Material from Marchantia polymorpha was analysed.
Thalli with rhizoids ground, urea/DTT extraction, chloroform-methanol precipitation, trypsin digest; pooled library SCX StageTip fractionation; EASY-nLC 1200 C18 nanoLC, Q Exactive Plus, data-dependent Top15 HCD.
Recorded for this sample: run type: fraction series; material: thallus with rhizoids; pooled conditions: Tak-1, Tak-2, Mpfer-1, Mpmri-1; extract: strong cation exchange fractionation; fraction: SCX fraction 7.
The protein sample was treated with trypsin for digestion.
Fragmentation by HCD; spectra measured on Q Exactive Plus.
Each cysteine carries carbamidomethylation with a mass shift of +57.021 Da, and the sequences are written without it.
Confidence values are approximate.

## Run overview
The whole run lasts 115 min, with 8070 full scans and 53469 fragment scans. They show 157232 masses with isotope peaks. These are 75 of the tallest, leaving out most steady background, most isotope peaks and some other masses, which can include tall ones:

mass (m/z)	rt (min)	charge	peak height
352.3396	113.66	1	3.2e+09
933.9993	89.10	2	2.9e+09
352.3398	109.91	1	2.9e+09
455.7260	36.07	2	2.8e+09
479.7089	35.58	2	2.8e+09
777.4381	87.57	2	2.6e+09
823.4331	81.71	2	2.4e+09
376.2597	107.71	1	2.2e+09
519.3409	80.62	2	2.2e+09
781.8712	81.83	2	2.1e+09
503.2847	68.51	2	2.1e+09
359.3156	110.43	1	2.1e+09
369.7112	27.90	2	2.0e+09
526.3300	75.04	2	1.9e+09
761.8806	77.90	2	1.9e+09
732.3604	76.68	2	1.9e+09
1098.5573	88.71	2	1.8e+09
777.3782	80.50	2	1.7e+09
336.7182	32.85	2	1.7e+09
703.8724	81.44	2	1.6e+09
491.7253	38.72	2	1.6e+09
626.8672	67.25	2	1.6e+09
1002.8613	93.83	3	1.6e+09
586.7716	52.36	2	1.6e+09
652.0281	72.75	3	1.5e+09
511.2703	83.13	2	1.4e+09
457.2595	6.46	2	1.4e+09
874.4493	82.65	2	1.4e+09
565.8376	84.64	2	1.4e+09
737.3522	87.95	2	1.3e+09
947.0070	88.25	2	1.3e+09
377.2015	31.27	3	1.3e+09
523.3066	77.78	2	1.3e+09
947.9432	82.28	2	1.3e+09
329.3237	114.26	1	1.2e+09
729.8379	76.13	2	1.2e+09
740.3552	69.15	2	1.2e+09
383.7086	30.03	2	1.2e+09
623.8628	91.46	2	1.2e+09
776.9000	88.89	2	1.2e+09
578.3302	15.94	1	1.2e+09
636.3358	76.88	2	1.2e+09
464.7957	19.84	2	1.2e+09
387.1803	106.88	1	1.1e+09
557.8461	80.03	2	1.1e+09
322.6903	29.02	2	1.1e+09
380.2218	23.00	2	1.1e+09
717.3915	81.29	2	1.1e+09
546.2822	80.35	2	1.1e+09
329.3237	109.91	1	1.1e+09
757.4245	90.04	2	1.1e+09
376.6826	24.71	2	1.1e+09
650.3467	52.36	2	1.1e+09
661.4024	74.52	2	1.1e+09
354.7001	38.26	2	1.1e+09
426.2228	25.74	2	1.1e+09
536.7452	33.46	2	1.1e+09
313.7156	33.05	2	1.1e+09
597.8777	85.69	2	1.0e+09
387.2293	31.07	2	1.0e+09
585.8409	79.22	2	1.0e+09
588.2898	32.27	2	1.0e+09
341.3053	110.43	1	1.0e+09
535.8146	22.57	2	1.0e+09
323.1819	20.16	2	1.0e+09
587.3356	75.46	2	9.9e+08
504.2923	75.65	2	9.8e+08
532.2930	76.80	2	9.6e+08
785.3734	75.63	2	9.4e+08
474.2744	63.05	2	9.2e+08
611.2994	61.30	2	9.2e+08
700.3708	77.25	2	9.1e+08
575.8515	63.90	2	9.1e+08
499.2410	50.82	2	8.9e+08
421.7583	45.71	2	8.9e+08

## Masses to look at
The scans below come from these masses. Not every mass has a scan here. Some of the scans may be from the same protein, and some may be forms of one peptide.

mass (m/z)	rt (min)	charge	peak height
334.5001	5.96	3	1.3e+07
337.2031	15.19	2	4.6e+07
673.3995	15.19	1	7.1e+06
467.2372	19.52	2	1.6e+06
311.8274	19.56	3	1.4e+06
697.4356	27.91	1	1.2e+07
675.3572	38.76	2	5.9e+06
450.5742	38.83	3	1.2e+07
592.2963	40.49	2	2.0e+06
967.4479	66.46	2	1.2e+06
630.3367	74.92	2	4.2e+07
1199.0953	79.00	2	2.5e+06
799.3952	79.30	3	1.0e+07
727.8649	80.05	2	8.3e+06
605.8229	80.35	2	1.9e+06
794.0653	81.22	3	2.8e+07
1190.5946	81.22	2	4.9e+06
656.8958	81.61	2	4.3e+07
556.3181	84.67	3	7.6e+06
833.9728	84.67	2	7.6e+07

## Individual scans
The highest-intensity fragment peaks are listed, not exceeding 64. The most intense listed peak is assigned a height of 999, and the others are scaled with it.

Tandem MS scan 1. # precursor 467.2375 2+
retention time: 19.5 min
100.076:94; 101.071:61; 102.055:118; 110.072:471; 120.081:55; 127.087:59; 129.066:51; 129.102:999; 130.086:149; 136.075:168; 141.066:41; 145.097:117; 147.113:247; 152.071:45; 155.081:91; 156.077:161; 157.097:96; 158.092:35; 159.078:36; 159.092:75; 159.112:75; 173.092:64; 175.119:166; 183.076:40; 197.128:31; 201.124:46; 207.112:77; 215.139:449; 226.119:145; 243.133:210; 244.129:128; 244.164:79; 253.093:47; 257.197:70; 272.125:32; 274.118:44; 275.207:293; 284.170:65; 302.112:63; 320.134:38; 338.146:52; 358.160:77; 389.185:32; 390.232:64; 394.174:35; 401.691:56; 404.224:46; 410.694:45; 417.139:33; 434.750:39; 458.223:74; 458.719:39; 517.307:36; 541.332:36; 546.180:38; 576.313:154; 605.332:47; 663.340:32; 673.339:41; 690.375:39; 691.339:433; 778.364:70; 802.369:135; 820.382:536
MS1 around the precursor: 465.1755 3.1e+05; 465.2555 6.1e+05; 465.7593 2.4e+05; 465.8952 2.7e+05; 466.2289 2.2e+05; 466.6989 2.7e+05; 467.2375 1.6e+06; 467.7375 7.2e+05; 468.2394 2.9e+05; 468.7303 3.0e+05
Peak identities: 102.055 [immonium E]; 129.102 [y1-18]; 130.086 [y1-17]; 147.113 [y1]; 159.092 [immonium W]; 215.139 [a2]; 243.133 [b2]; 244.129 [int. DK]; 257.197 [y2-18]; 274.118 [int. DW-28]; 275.207 [y2]; 302.112 [int. DW]; 358.160 [b3]; 390.232 [y3]; 401.691 [y6-18(2+)]; 410.694 [y6(2+)]; 417.139 [int. DWD]; 458.719 [parent-17(2+)]; 546.180 [int. EDWD]; 576.313 [y4]; 691.339 [y5]; 802.369 [y6-18]; 820.382 [y6]
Matches:
1) IEDWDKK (0.99)

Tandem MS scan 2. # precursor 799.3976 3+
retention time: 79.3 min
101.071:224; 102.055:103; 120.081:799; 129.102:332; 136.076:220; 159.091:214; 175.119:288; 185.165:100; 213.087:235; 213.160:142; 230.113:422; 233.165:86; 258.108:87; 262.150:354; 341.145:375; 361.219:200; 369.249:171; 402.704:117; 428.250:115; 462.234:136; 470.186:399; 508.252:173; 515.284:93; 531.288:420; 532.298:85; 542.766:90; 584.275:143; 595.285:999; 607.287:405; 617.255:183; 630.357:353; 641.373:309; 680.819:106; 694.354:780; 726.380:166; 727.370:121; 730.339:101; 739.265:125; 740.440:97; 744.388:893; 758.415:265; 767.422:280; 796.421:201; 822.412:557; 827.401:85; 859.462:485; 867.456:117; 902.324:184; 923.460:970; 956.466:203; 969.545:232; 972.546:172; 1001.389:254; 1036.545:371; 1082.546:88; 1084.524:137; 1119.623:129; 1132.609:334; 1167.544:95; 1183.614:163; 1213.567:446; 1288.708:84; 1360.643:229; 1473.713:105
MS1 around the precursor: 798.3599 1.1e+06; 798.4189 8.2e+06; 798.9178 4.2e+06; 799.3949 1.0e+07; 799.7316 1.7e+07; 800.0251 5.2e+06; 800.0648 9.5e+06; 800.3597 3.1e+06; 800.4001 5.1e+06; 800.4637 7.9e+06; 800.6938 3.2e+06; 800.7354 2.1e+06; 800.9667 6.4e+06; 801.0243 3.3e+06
Peak identities: 101.071 [immonium Q]; 102.055 [immonium E]; 120.081 [immonium F]; 175.119 [y1]; 213.087 [int. PD]; 230.113 [int. TQ]; 258.108 [int. QE]; 262.150 [y2]; 341.145 [int. QPD]; 361.219 [y3]; 402.704 [y7-18(2+)]; 428.250 [b4]; 462.234 [y8(2+)]; 470.186 [int. PDQE]; 508.252 [y4]; 515.284 [b5]; 531.288 [y5-64]; 542.766 [b10(2+)]; 595.285 [y5]; 607.287 [b11(2+)]; 617.255 [int. PDQEF]; 630.357 [y6-64]; 680.819 [b12(2+)]; 694.354 [y6]; 726.380 [b7-18]; 730.339 [int. PDQEFL]; 744.388 [b7]; 758.415 [y7-64]; 822.412 [y7]; 859.462 [y8-64]; 923.460 [y8]; 956.466 [b9]; 972.546 [y9-64]; 1036.545 [y9]; 1084.524 [b10]; 1183.614 [y10]; 1213.567 [b11]; 1360.643 [b12]; 1473.713 [b13]
Matches:
1) KLDASTQPDQEFLTQVSM[Oxidation]VSR (0.99)

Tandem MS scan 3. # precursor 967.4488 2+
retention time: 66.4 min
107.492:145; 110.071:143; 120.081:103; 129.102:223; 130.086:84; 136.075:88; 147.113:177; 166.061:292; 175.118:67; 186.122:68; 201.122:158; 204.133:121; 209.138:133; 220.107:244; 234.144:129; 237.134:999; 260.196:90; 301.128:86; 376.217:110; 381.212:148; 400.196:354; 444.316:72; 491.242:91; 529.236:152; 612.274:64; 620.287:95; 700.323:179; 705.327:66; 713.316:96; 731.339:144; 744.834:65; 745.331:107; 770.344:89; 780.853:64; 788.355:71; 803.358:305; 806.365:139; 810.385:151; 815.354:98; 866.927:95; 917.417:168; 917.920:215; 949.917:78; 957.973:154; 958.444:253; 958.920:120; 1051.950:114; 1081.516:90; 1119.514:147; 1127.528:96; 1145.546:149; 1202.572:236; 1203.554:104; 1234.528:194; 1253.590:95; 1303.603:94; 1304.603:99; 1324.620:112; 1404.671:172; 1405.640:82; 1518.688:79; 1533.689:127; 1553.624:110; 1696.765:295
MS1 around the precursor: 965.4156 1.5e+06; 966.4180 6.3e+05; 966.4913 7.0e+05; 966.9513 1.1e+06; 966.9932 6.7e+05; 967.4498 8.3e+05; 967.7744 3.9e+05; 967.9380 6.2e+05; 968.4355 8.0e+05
Peak identities: 110.071 [immonium H]; 129.102 [y1-18]; 130.086 [y1-17]; 136.075 [immonium Y]; 147.113 [y1]; 186.122 [y2-18]; 204.133 [y2]; 209.138 [a2]; 237.134 [b2]; 301.128 [int. HY]; 376.217 [y4]; 400.196 [b3]; 491.242 [y5]; 529.236 [b4]; 612.274 [b5-18]; 620.287 [y6]; 713.316 [b6-18]; 731.339 [b6]; 770.344 [b7-18]; 788.355 [b7]; 806.365 [y7]; 917.417 [y16(2+)]; 917.920 [y16(2+) iso1]; 958.444 [parent-17(2+)]; 1127.528 [b10]; 1145.546 [y10]; 1202.572 [y11]; 1303.603 [y12]; 1304.603 [y12 iso1]; 1404.671 [y13]; 1533.689 [y14]; 1696.765 [y15]
Matches:
1) VHYETTGPEIWEDTAGK with an M+1 precursor (0.90)

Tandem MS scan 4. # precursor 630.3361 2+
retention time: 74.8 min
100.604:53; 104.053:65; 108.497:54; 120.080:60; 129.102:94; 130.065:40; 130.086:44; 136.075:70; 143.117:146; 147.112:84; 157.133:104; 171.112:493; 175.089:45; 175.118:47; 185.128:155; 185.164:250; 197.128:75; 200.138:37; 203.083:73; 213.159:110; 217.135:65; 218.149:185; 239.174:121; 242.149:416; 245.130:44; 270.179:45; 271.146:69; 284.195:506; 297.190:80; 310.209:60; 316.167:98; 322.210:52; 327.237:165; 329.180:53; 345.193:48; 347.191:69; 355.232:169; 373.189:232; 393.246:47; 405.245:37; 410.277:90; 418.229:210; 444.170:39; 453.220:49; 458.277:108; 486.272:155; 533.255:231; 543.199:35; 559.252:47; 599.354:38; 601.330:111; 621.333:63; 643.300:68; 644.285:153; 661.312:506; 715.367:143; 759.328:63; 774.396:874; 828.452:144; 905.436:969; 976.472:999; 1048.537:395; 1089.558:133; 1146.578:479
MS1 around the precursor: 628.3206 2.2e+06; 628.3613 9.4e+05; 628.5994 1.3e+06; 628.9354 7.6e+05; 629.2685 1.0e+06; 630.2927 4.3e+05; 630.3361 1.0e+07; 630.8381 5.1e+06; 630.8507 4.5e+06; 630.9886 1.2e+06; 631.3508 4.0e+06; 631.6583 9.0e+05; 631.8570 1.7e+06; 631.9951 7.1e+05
Peak identities: 104.053 [immonium M]; 129.102 [y1-18]; 130.086 [y1-17]; 143.117 [a2]; 147.112 [y1]; 157.133 [int. LA-28]; 171.112 [b2]; 175.089 [int. AM-28]; 185.128 [int. LA]; 200.138 [y2-18]; 203.083 [int. AM]; 217.135 [int. MI-28]; 218.149 [y2]; 242.149 [int. IQ]; 245.130 [int. MI]; 284.195 [b3]; 316.167 [int. LAM]; 327.237 [a4]; 329.180 [y3-18]; 347.191 [y3]; 355.232 [b4]; 373.189 [int. MIQ]; 418.229 [y4]; 444.170 [int. QDAE]; 453.220 [y8(2+)]; 458.277 [a5]; 486.272 [b5]; 533.255 [y5]; 599.354 [b6]; 621.333 [parent-18(2+)]; 643.300 [y6-18]; 644.285 [y6-17]; 661.312 [y6]; 774.396 [y7]; 905.436 [y8]; 976.472 [y9]; 1089.558 [y10]; 1146.578 [y11]
Matches:
1) IGLAMIQDAEAK (0.99)
Probably mixed in: LVGYINPESLR (2+), giving 175.118 [y1]; 213.159 [b2]; 270.179 [b3]; 601.330 [y5]; 715.367 [y6]; 828.452 [y7]; 1048.537 [y9]

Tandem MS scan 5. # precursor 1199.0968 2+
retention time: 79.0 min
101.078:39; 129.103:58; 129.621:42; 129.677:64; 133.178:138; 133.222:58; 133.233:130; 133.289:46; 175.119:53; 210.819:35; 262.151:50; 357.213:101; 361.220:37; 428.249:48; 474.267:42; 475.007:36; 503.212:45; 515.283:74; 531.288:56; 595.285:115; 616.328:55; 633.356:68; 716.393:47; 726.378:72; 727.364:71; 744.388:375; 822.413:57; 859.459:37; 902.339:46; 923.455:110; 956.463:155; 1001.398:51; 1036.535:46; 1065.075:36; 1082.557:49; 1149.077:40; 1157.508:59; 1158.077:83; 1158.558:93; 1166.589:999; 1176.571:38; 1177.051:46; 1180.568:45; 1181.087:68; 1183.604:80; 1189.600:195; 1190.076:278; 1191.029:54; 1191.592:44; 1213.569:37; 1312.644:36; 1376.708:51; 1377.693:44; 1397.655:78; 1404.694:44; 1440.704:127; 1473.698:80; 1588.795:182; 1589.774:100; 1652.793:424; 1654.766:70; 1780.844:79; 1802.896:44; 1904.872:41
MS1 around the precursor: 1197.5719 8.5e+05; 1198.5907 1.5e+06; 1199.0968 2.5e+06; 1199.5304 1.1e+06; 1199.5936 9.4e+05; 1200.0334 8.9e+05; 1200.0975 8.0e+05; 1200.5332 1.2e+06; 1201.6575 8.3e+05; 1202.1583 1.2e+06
Peak identities: 175.119 [y1]; 262.151 [y2]; 357.213 [b3]; 361.220 [y3]; 428.249 [b4]; 515.283 [b5]; 531.288 [y5-64]; 595.285 [y5]; 616.328 [b6]; 716.393 [a7]; 726.378 [b7-18]; 727.364 [b7-17]; 744.388 [b7]; 822.413 [y7]; 859.459 [y8-64]; 923.455 [y8]; 956.463 [b9]; 1036.535 [y9]; 1166.589 [y10-17]; 1183.604 [y10]; 1189.600 [parent-18(2+)]; 1190.076 [parent-17(2+)]; 1213.569 [b11]; 1312.644 [y11]; 1376.708 [y12-64]; 1440.704 [y12]; 1473.698 [b13]; 1588.795 [y14-64]; 1652.793 [y14]; 1780.844 [y15]
Matches:
1) KLDASTQPDQEFLTQVSM[Oxidation]VSR with an M+1 precursor (0.99)

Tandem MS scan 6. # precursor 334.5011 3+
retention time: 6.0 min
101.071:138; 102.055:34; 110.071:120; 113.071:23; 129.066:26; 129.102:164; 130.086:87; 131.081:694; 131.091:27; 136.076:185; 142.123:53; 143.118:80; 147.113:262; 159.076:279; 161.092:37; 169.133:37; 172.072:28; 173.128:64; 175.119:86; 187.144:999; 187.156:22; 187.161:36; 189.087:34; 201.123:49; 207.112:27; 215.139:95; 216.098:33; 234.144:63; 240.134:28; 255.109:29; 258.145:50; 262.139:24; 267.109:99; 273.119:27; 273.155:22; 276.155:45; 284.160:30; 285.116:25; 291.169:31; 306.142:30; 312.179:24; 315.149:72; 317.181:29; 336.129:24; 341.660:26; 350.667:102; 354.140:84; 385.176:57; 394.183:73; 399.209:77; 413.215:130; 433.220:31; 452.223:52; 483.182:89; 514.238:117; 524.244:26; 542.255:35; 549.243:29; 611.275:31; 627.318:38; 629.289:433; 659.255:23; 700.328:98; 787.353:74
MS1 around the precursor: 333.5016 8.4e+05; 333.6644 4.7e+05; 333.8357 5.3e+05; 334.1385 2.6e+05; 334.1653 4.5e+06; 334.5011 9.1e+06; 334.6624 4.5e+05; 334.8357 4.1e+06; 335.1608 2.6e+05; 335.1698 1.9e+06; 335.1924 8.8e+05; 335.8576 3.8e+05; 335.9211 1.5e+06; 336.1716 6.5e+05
Peak identities: 102.055 [immonium E]; 110.071 [immonium H]; 129.102 [y1-18]; 130.086 [y1-17]; 131.081 [int. SA-28]; 147.113 [y1]; 159.076 [int. SA]; 173.128 [int. LS-28]; 187.144 [a2]; 201.123 [int. LS]; 207.112 [y3(2+)]; 215.139 [b2]; 258.145 [y2-18]; 267.109 [int. EH]; 276.155 [y2]; 284.160 [b3-18]; 306.142 [y5-18(2+)]; 315.149 [y5(2+)]; 336.129 [int. SEH-18]; 341.660 [y6-18(2+)]; 350.667 [y6(2+)]; 354.140 [int. SEH]; 385.176 [y7-18(2+)]; 394.183 [y7(2+)]; 413.215 [y3]; 483.182 [int. SEHE]; 524.244 [y4-18]; 542.255 [y4]; 611.275 [y5-18]; 629.289 [y5]; 700.328 [y6]; 787.353 [y7]
Matches:
1) TLSASEHEK (0.99)

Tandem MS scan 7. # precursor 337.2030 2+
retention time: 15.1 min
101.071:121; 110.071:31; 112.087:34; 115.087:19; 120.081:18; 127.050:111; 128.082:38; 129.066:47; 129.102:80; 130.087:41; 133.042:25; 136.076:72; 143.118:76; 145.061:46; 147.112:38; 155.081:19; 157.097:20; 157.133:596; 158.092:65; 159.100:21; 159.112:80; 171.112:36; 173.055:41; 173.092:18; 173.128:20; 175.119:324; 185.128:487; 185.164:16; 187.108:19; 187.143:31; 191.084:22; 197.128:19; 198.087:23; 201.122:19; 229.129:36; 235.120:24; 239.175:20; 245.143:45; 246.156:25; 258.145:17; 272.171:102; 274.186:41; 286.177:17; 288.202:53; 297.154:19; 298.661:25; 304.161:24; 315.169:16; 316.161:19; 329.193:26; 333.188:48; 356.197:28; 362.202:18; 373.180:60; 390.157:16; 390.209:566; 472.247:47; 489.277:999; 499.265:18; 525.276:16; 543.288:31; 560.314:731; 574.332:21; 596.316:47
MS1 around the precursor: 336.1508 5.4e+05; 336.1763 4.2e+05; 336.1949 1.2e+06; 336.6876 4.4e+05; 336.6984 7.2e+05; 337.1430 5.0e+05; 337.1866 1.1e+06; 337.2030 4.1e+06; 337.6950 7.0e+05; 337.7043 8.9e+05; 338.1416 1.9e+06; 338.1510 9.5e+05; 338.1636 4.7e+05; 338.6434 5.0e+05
Peak identities: 112.087 [immonium R-17]; 127.050 [int. GS-18]; 129.102 [int. VG-28]; 143.118 [int. AV-28]; 145.061 [int. GS]; 157.097 [int. VG]; 157.133 [a2]; 158.092 [y1-17]; 171.112 [int. AV]; 175.119 [y1]; 185.128 [b2]; 229.129 [y2-17]; 245.143 [y5(2+)]; 246.156 [y2]; 316.161 [y3-17]; 333.188 [y3]; 373.180 [y4-17]; 390.209 [y4]; 472.247 [y5-17]; 489.277 [y5]; 543.288 [y6-17]; 560.314 [y6]
Matches:
1) IAVGSAR (0.99)

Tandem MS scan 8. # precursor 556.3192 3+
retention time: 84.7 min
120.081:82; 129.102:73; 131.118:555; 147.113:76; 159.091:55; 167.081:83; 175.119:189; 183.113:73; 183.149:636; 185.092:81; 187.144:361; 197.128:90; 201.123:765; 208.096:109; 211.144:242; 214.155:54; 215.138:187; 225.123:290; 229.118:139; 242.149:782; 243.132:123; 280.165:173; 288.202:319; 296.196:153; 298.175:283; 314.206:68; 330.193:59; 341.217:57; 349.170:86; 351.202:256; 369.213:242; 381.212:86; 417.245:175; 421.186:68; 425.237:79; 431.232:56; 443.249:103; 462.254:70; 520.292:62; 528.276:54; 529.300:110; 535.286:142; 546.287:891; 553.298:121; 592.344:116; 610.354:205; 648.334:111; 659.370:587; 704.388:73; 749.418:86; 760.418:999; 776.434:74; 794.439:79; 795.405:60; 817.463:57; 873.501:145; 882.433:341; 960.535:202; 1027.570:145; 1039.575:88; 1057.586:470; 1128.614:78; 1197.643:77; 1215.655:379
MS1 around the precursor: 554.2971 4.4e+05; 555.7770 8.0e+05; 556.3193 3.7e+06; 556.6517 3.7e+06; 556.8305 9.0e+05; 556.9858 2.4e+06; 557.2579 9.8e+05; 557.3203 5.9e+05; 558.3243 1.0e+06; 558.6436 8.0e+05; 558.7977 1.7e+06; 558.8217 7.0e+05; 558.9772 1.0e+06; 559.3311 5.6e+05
Peak identities: 167.081 [int. PS-18]; 175.119 [y1]; 183.113 [int. IS-18]; 183.149 [int. PI-28]; 185.092 [int. PS]; 187.144 [int. IT-28]; 197.128 [int. IT-18]; 201.123 [int. IS]; 211.144 [int. PI]; 214.155 [a2]; 215.138 [int. IT]; 225.123 [b2-17]; 242.149 [b2]; 243.132 [int. IE]; 280.165 [int. PIS-18]; 288.202 [y2]; 298.175 [int. PIS]; 330.193 [y5(2+)]; 369.213 [int. PISA]; 417.245 [y3]; 520.292 [y9-18(2+)]; 528.276 [y4-18]; 529.300 [y9(2+)]; 546.287 [y4]; 553.298 [int. PISAPS]; 592.344 [b6-18]; 610.354 [b6]; 659.370 [y5]; 704.388 [y13-18(2+)]; 760.418 [y6]; 776.434 [b8-18]; 794.439 [b8]; 873.501 [y7]; 960.535 [y8]; 1039.575 [y9-18]; 1057.586 [y9]; 1128.614 [y10]; 1197.643 [y11-18]; 1215.655 [y11]
Matches:
1) LQPISAPSITIEELR (0.99)
Probably mixed in: DISFWISDK (2+), giving 147.113 [y1]; 229.118 [b2]; 349.170 [y3]; 462.254 [y4]; 648.334 [y5]; 795.405 [y6]; 882.433 [y7]

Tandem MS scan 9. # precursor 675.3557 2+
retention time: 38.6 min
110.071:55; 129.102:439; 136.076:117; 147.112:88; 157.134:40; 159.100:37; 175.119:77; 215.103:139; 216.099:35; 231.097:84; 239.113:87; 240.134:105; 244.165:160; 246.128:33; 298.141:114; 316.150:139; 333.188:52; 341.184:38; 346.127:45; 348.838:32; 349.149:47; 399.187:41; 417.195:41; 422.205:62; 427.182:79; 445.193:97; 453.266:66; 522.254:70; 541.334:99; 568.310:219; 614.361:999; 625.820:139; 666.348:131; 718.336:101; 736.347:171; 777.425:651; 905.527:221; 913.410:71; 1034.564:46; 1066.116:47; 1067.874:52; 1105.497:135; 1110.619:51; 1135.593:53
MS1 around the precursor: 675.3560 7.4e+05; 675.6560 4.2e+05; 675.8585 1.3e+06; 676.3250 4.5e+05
Peak identities: 136.076 [immonium Y]; 175.119 [y1]; 215.103 [b2]; 231.097 [int. TE]; 298.141 [b3-18]; 316.150 [b3]; 333.188 [y3]; 346.127 [int. DTE]; 417.195 [a4]; 427.182 [b4-18]; 445.193 [b4]; 453.266 [y8(2+)]; 522.254 [int. TEKY]; 568.310 [y10(2+)]; 614.361 [y6]; 625.820 [y11(2+)]; 666.348 [parent-18(2+)]; 718.336 [b6-18]; 736.347 [b6]; 777.425 [y7]; 905.527 [y8]; 1034.564 [y9]
Matches:
1) VDTEKYPAIASR (0.99)

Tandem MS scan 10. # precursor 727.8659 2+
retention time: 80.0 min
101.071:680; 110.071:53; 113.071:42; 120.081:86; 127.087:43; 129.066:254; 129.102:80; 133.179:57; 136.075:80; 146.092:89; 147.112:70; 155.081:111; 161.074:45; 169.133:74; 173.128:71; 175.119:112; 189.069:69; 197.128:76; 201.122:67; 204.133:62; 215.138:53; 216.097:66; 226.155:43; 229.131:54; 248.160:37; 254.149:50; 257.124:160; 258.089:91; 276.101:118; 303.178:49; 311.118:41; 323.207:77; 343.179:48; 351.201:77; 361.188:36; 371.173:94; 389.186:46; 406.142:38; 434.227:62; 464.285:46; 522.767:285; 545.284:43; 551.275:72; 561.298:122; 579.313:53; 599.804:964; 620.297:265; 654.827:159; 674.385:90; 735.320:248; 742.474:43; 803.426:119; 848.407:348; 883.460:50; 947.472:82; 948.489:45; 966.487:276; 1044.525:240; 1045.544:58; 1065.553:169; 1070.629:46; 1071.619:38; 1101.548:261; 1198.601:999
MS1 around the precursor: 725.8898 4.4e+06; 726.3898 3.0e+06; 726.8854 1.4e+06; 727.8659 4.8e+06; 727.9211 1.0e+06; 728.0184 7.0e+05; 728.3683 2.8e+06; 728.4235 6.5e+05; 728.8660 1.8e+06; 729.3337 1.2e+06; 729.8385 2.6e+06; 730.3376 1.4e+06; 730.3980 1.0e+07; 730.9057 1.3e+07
Peak identities: 101.071 [a2]; 127.087 [int. PG-28]; 129.066 [b2]; 155.081 [int. PG]; 169.133 [int. PV-28]; 175.119 [y1]; 197.128 [int. PV]; 229.131 [a3]; 254.149 [int. GPV]; 257.124 [b3]; 303.178 [y2]; 351.201 [int. PGPV]; 464.285 [int. PGPVL]; 522.767 [y8(2+)]; 551.275 [y9(2+)]; 579.313 [int. PGPVLD]; 599.804 [y10(2+)]; 620.297 [y4]; 654.827 [y11-18(2+)]; 735.320 [y5]; 848.407 [y6]; 947.472 [y7]; 1044.525 [y8]; 1101.548 [y9]; 1198.601 [y10]
Matches:
1) GAQPGPVLDWMQR (0.99)

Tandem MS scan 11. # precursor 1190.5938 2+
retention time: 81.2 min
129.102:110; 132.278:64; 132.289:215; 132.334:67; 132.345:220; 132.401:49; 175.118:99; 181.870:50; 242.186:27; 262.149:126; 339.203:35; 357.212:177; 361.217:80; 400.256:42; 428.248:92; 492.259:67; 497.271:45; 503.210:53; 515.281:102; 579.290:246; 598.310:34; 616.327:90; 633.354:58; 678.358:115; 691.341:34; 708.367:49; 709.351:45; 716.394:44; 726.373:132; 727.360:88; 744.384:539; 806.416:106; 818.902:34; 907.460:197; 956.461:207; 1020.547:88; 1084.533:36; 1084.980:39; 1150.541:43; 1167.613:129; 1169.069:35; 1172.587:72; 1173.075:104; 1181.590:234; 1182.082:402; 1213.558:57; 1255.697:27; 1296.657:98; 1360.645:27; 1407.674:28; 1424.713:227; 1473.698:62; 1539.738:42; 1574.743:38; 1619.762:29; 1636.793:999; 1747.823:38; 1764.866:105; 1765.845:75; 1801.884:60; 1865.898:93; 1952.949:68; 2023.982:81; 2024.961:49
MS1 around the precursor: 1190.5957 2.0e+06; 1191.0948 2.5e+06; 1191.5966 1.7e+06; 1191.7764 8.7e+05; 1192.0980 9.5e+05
Relative to scan 2, this peptide measures about 16.00 Da lighter. Recurring here: that scan's b7, b9, b10, b11, b12, y1, y2 and y3. Shifted by that mass: that scan's y4 to 492.259, y5 to 579.290, y6 to 678.358, y7 to 806.416, y8 to 907.460.
Peak identities: 175.118 [y1]; 242.186 [b2]; 262.149 [y2]; 339.203 [b3-18]; 357.212 [b3]; 361.217 [y3]; 400.256 [a4]; 428.248 [b4]; 492.259 [y4]; 497.271 [b5-18]; 515.281 [b5]; 579.290 [y5]; 598.310 [b6-18]; 616.327 [b6]; 678.358 [y6]; 716.394 [a7]; 726.373 [b7-18]; 727.360 [b7-17]; 744.384 [b7]; 806.416 [y7]; 818.902 [y14(2+)]; 907.460 [y8]; 956.461 [b9]; 1020.547 [y9]; 1084.533 [b10]; 1167.613 [y10]; 1181.590 [parent-18(2+)]; 1182.082 [parent-17(2+)]; 1213.558 [b11]; 1296.657 [y11]; 1360.645 [b12]; 1407.674 [y12-17]; 1424.713 [y12]; 1539.738 [y13]; 1619.762 [y14-17]; 1636.793 [y14]; 1747.823 [y15-17]; 1764.866 [y15]; 1801.884 [b16]; 1865.898 [y16]; 1952.949 [y17]; 2023.982 [y18]
Matches:
1) KLDASTQPDQEFLTQVSMVSR (0.99)

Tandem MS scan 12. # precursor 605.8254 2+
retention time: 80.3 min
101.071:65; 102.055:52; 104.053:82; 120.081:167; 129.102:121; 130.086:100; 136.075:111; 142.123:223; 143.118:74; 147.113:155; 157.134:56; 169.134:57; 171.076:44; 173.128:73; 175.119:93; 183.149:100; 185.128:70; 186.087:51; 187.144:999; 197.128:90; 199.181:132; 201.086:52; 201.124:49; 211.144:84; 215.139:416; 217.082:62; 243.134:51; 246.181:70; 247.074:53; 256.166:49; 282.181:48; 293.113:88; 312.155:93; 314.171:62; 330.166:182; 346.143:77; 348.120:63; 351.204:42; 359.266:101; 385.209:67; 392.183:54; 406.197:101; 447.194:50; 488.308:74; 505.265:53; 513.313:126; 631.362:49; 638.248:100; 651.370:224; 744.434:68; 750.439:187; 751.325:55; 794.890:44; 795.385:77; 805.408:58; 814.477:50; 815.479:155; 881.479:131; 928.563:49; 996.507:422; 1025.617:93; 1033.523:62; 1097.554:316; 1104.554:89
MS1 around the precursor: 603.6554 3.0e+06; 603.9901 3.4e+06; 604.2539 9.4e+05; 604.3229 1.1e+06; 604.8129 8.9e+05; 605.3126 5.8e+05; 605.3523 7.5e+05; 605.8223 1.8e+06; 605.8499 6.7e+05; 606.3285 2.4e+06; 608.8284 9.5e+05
Peak identities: 102.055 [immonium E]; 104.053 [immonium M]; 129.102 [y1-18]; 130.086 [y1-17]; 136.075 [immonium Y]; 147.113 [y1]; 187.144 [a2]; 197.128 [b2-18]; 215.139 [b2]; 217.082 [int. TD]; 243.134 [int. EL]; 246.181 [y2]; 247.074 [int. DM]; 293.113 [int. YE]; 312.155 [b3-18]; 330.166 [b3]; 346.143 [int. DMV]; 348.120 [int. TDM]; 359.266 [y3]; 392.183 [int. VYE]; 406.197 [int. YEL]; 447.194 [int. TDMV]; 488.308 [y4]; 505.265 [int. VYEL]; 651.370 [y5]; 750.439 [y6]; 881.479 [y7]; 996.507 [y8]; 1097.554 [y9]
Matches:
1) ITDMVYELVK (0.99)

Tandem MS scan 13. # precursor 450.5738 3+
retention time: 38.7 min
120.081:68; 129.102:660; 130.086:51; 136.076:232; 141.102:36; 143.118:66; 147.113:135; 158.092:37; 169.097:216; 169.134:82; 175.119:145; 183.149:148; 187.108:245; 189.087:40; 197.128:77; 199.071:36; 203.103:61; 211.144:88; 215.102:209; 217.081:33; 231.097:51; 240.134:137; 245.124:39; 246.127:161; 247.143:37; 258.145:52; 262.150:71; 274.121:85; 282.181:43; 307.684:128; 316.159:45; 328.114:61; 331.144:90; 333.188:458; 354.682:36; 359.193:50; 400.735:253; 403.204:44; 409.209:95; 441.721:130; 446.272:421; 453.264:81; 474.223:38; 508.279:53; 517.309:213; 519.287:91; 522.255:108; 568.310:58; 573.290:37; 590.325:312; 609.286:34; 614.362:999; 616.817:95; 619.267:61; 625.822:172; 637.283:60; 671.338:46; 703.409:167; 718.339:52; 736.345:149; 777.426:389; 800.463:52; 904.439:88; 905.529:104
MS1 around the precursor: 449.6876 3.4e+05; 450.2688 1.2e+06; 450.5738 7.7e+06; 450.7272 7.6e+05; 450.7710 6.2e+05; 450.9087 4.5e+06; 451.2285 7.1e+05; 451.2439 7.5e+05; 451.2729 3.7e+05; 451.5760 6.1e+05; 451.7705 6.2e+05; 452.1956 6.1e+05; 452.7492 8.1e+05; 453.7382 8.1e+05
The same neutral mass as scan 9, at another charge and at about the same time. The peaks in common include scan 9's b6, y1, y3, y6, y7, y8(2+), y10(2+) and y11(2+).
Peak identities: 136.076 [immonium Y]; 141.102 [int. PA-28]; 158.092 [y1-17]; 169.097 [int. PA]; 175.119 [y1]; 187.108 [a2]; 189.087 [int. DT-28]; 199.071 [int. DT-18]; 203.103 [int. TE-28]; 215.102 [b2]; 217.081 [int. DT]; 231.097 [int. TE]; 240.134 [int. EK-18]; 245.124 [y2-17]; 258.145 [int. EK]; 262.150 [y2]; 282.181 [int. PAI]; 307.684 [y6(2+)]; 316.159 [y3-17]; 333.188 [y3]; 359.193 [int. TEK]; 446.272 [y4]; 453.264 [y8(2+)]; 474.223 [int. DTEK]; 517.309 [y5]; 522.255 [int. TEKY]; 568.310 [y10(2+)]; 573.290 [b5]; 614.362 [y6]; 616.817 [y11-18(2+)]; 625.822 [y11(2+)]; 718.339 [b6-18]; 736.345 [b6]; 777.426 [y7]; 904.439 [b8]
Matches:
1) VDTEKYPAIASR (0.99)

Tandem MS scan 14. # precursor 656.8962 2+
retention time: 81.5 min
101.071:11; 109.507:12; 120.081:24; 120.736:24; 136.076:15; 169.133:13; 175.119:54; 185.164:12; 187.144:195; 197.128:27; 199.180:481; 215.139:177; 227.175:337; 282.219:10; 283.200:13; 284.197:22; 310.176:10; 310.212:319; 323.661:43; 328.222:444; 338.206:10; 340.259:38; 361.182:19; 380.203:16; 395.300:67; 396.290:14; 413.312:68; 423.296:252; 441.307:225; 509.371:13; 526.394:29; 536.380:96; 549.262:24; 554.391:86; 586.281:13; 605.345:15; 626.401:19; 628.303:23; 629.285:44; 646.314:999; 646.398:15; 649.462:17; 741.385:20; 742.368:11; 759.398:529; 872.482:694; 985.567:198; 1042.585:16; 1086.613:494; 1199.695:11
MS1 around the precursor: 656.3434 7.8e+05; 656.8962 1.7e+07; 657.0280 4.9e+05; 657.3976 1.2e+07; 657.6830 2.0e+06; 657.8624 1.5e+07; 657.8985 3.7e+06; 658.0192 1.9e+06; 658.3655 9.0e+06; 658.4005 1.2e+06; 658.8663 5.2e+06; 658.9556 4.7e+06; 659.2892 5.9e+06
Peak identities: 175.119 [y1]; 187.144 [int. IT-28]; 197.128 [int. IT-18]; 199.180 [a2]; 215.139 [int. IT]; 227.175 [b2]; 310.212 [b3-18]; 323.661 [y6(2+)]; 328.222 [b3]; 340.259 [int. III]; 361.182 [y3]; 380.203 [y7(2+)]; 413.312 [a4]; 423.296 [b4-18]; 441.307 [b4]; 526.394 [a5]; 536.380 [b5-18]; 549.262 [y5]; 554.391 [b5]; 628.303 [y6-18]; 629.285 [y6-17]; 646.314 [y6]; 649.462 [b6-18]; 741.385 [y7-18]; 742.368 [y7-17]; 759.398 [y7]; 872.482 [y8]; 985.567 [y9]; 1086.613 [y10]; 1199.695 [y11]
Matches:
1) LITIIIPSTGER (0.99)

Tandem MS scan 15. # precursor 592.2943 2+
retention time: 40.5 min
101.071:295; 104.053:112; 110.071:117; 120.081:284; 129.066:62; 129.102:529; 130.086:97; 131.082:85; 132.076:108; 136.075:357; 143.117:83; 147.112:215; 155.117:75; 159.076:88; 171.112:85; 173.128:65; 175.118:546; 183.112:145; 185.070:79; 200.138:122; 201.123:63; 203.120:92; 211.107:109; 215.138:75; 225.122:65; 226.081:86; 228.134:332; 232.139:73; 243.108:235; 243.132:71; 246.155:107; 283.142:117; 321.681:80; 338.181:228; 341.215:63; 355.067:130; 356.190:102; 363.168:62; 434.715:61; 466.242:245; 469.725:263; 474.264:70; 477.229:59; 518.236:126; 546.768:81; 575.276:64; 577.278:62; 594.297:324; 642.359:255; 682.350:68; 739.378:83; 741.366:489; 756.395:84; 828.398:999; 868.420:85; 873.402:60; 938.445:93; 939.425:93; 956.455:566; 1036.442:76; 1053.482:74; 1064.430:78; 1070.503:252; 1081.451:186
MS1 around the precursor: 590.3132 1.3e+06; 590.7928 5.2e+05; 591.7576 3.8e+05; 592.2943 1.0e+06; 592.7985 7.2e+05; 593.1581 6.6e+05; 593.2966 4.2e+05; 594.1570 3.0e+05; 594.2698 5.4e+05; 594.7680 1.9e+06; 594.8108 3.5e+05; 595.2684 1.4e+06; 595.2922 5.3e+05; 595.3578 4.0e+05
Peak identities: 101.071 [immonium Q]; 120.081 [immonium F]; 136.075 [immonium Y]; 175.118 [y1]; 200.138 [a2]; 211.107 [b2-17]; 228.134 [b2]; 243.108 [int. NQ]; 338.181 [y2]; 356.190 [b3]; 363.168 [int. QSF]; 466.242 [y3]; 469.725 [y7-18(2+)]; 594.297 [y4]; 741.366 [y5]; 828.398 [y6]; 938.445 [y7-18]; 939.425 [y7-17]; 956.455 [y7]; 1070.503 [y8]
Matches:
1) INQSFQQYR (0.99)

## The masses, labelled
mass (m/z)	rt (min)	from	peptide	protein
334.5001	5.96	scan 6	TLSASEHEK	AB hydrolase-1 domain-containing protein (A0AAF6BVU4)
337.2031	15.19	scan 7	IAVGSAR	Protein kinase domain-containing protein (A0AAF6C0T5)
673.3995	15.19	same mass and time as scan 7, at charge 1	IAVGSAR	Protein kinase domain-containing protein (A0AAF6C0T5)
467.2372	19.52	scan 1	IEDWDKK	AB hydrolase-1 domain-containing protein (A0AAF6BVU4)
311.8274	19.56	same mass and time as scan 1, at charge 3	IEDWDKK	AB hydrolase-1 domain-containing protein (A0AAF6BVU4)
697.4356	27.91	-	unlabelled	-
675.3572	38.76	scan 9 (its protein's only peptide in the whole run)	VDTEKYPAIASR	Thioredoxin domain-containing protein (A0A176W8Q1) (rests on one peptide)
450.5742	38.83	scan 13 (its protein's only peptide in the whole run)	VDTEKYPAIASR	Thioredoxin domain-containing protein (A0A176W8Q1) (rests on one peptide)
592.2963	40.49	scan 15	INQSFQQYR	AB hydrolase-1 domain-containing protein (A0AAF6BVU4)
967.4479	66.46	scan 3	VHYETTGPEIWEDTAGK with an M+1 precursor	Tryptophan synthase beta chain-like PALP domain-containing protein (A0A176VML6)
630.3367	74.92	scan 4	IGLAMIQDAEAK	Tryptophan synthase beta chain-like PALP domain-containing protein (A0A176VML6)
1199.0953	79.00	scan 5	KLDASTQPDQEFLTQVSM[Oxidation]VSR with an M+1 precursor	Protein kinase domain-containing protein (A0AAF6C0T5)
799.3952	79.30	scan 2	KLDASTQPDQEFLTQVSM[Oxidation]VSR	Protein kinase domain-containing protein (A0AAF6C0T5)
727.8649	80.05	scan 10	GAQPGPVLDWMQR	Protein kinase domain-containing protein (A0AAF6C0T5)
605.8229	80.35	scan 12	ITDMVYELVK	AB hydrolase-1 domain-containing protein (A0AAF6BVU4)
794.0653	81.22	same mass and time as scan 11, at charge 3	KLDASTQPDQEFLTQVSMVSR	Protein kinase domain-containing protein (A0AAF6C0T5)
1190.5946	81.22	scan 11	KLDASTQPDQEFLTQVSMVSR	Protein kinase domain-containing protein (A0AAF6C0T5)
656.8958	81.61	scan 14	LITIIIPSTGER	Tryptophan synthase beta chain-like PALP domain-containing protein (A0A176VML6)
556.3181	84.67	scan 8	LQPISAPSITIEELR	Protein kinase domain-containing protein (A0AAF6C0T5)
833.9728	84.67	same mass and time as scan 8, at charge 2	LQPISAPSITIEELR	Protein kinase domain-containing protein (A0AAF6C0T5)

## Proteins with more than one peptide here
- Scans 1, 6, 12 and 15: 4 peptides of AB hydrolase-1 domain-containing protein (Mp_7g03670, A0AAF6BVU4). These scans cover residues 45-54, 190-196, 250-258 and 344-352 of its 376 residues.
- Scans 2, 5, 7, 8, 10 and 11: 4 peptides of Protein kinase domain-containing protein (Mp_7g17560, A0AAF6C0T5). These scans cover residues 54-68, 103-123, 166-178 and 181-187 of its 369 residues.
- Scans 3, 4 and 14: 3 peptides of Tryptophan synthase beta chain-like PALP domain-containing protein (AXG93_2543s1100, A0A176VML6). These scans cover residues 108-119, 215-231 and 349-360 of its 381 residues.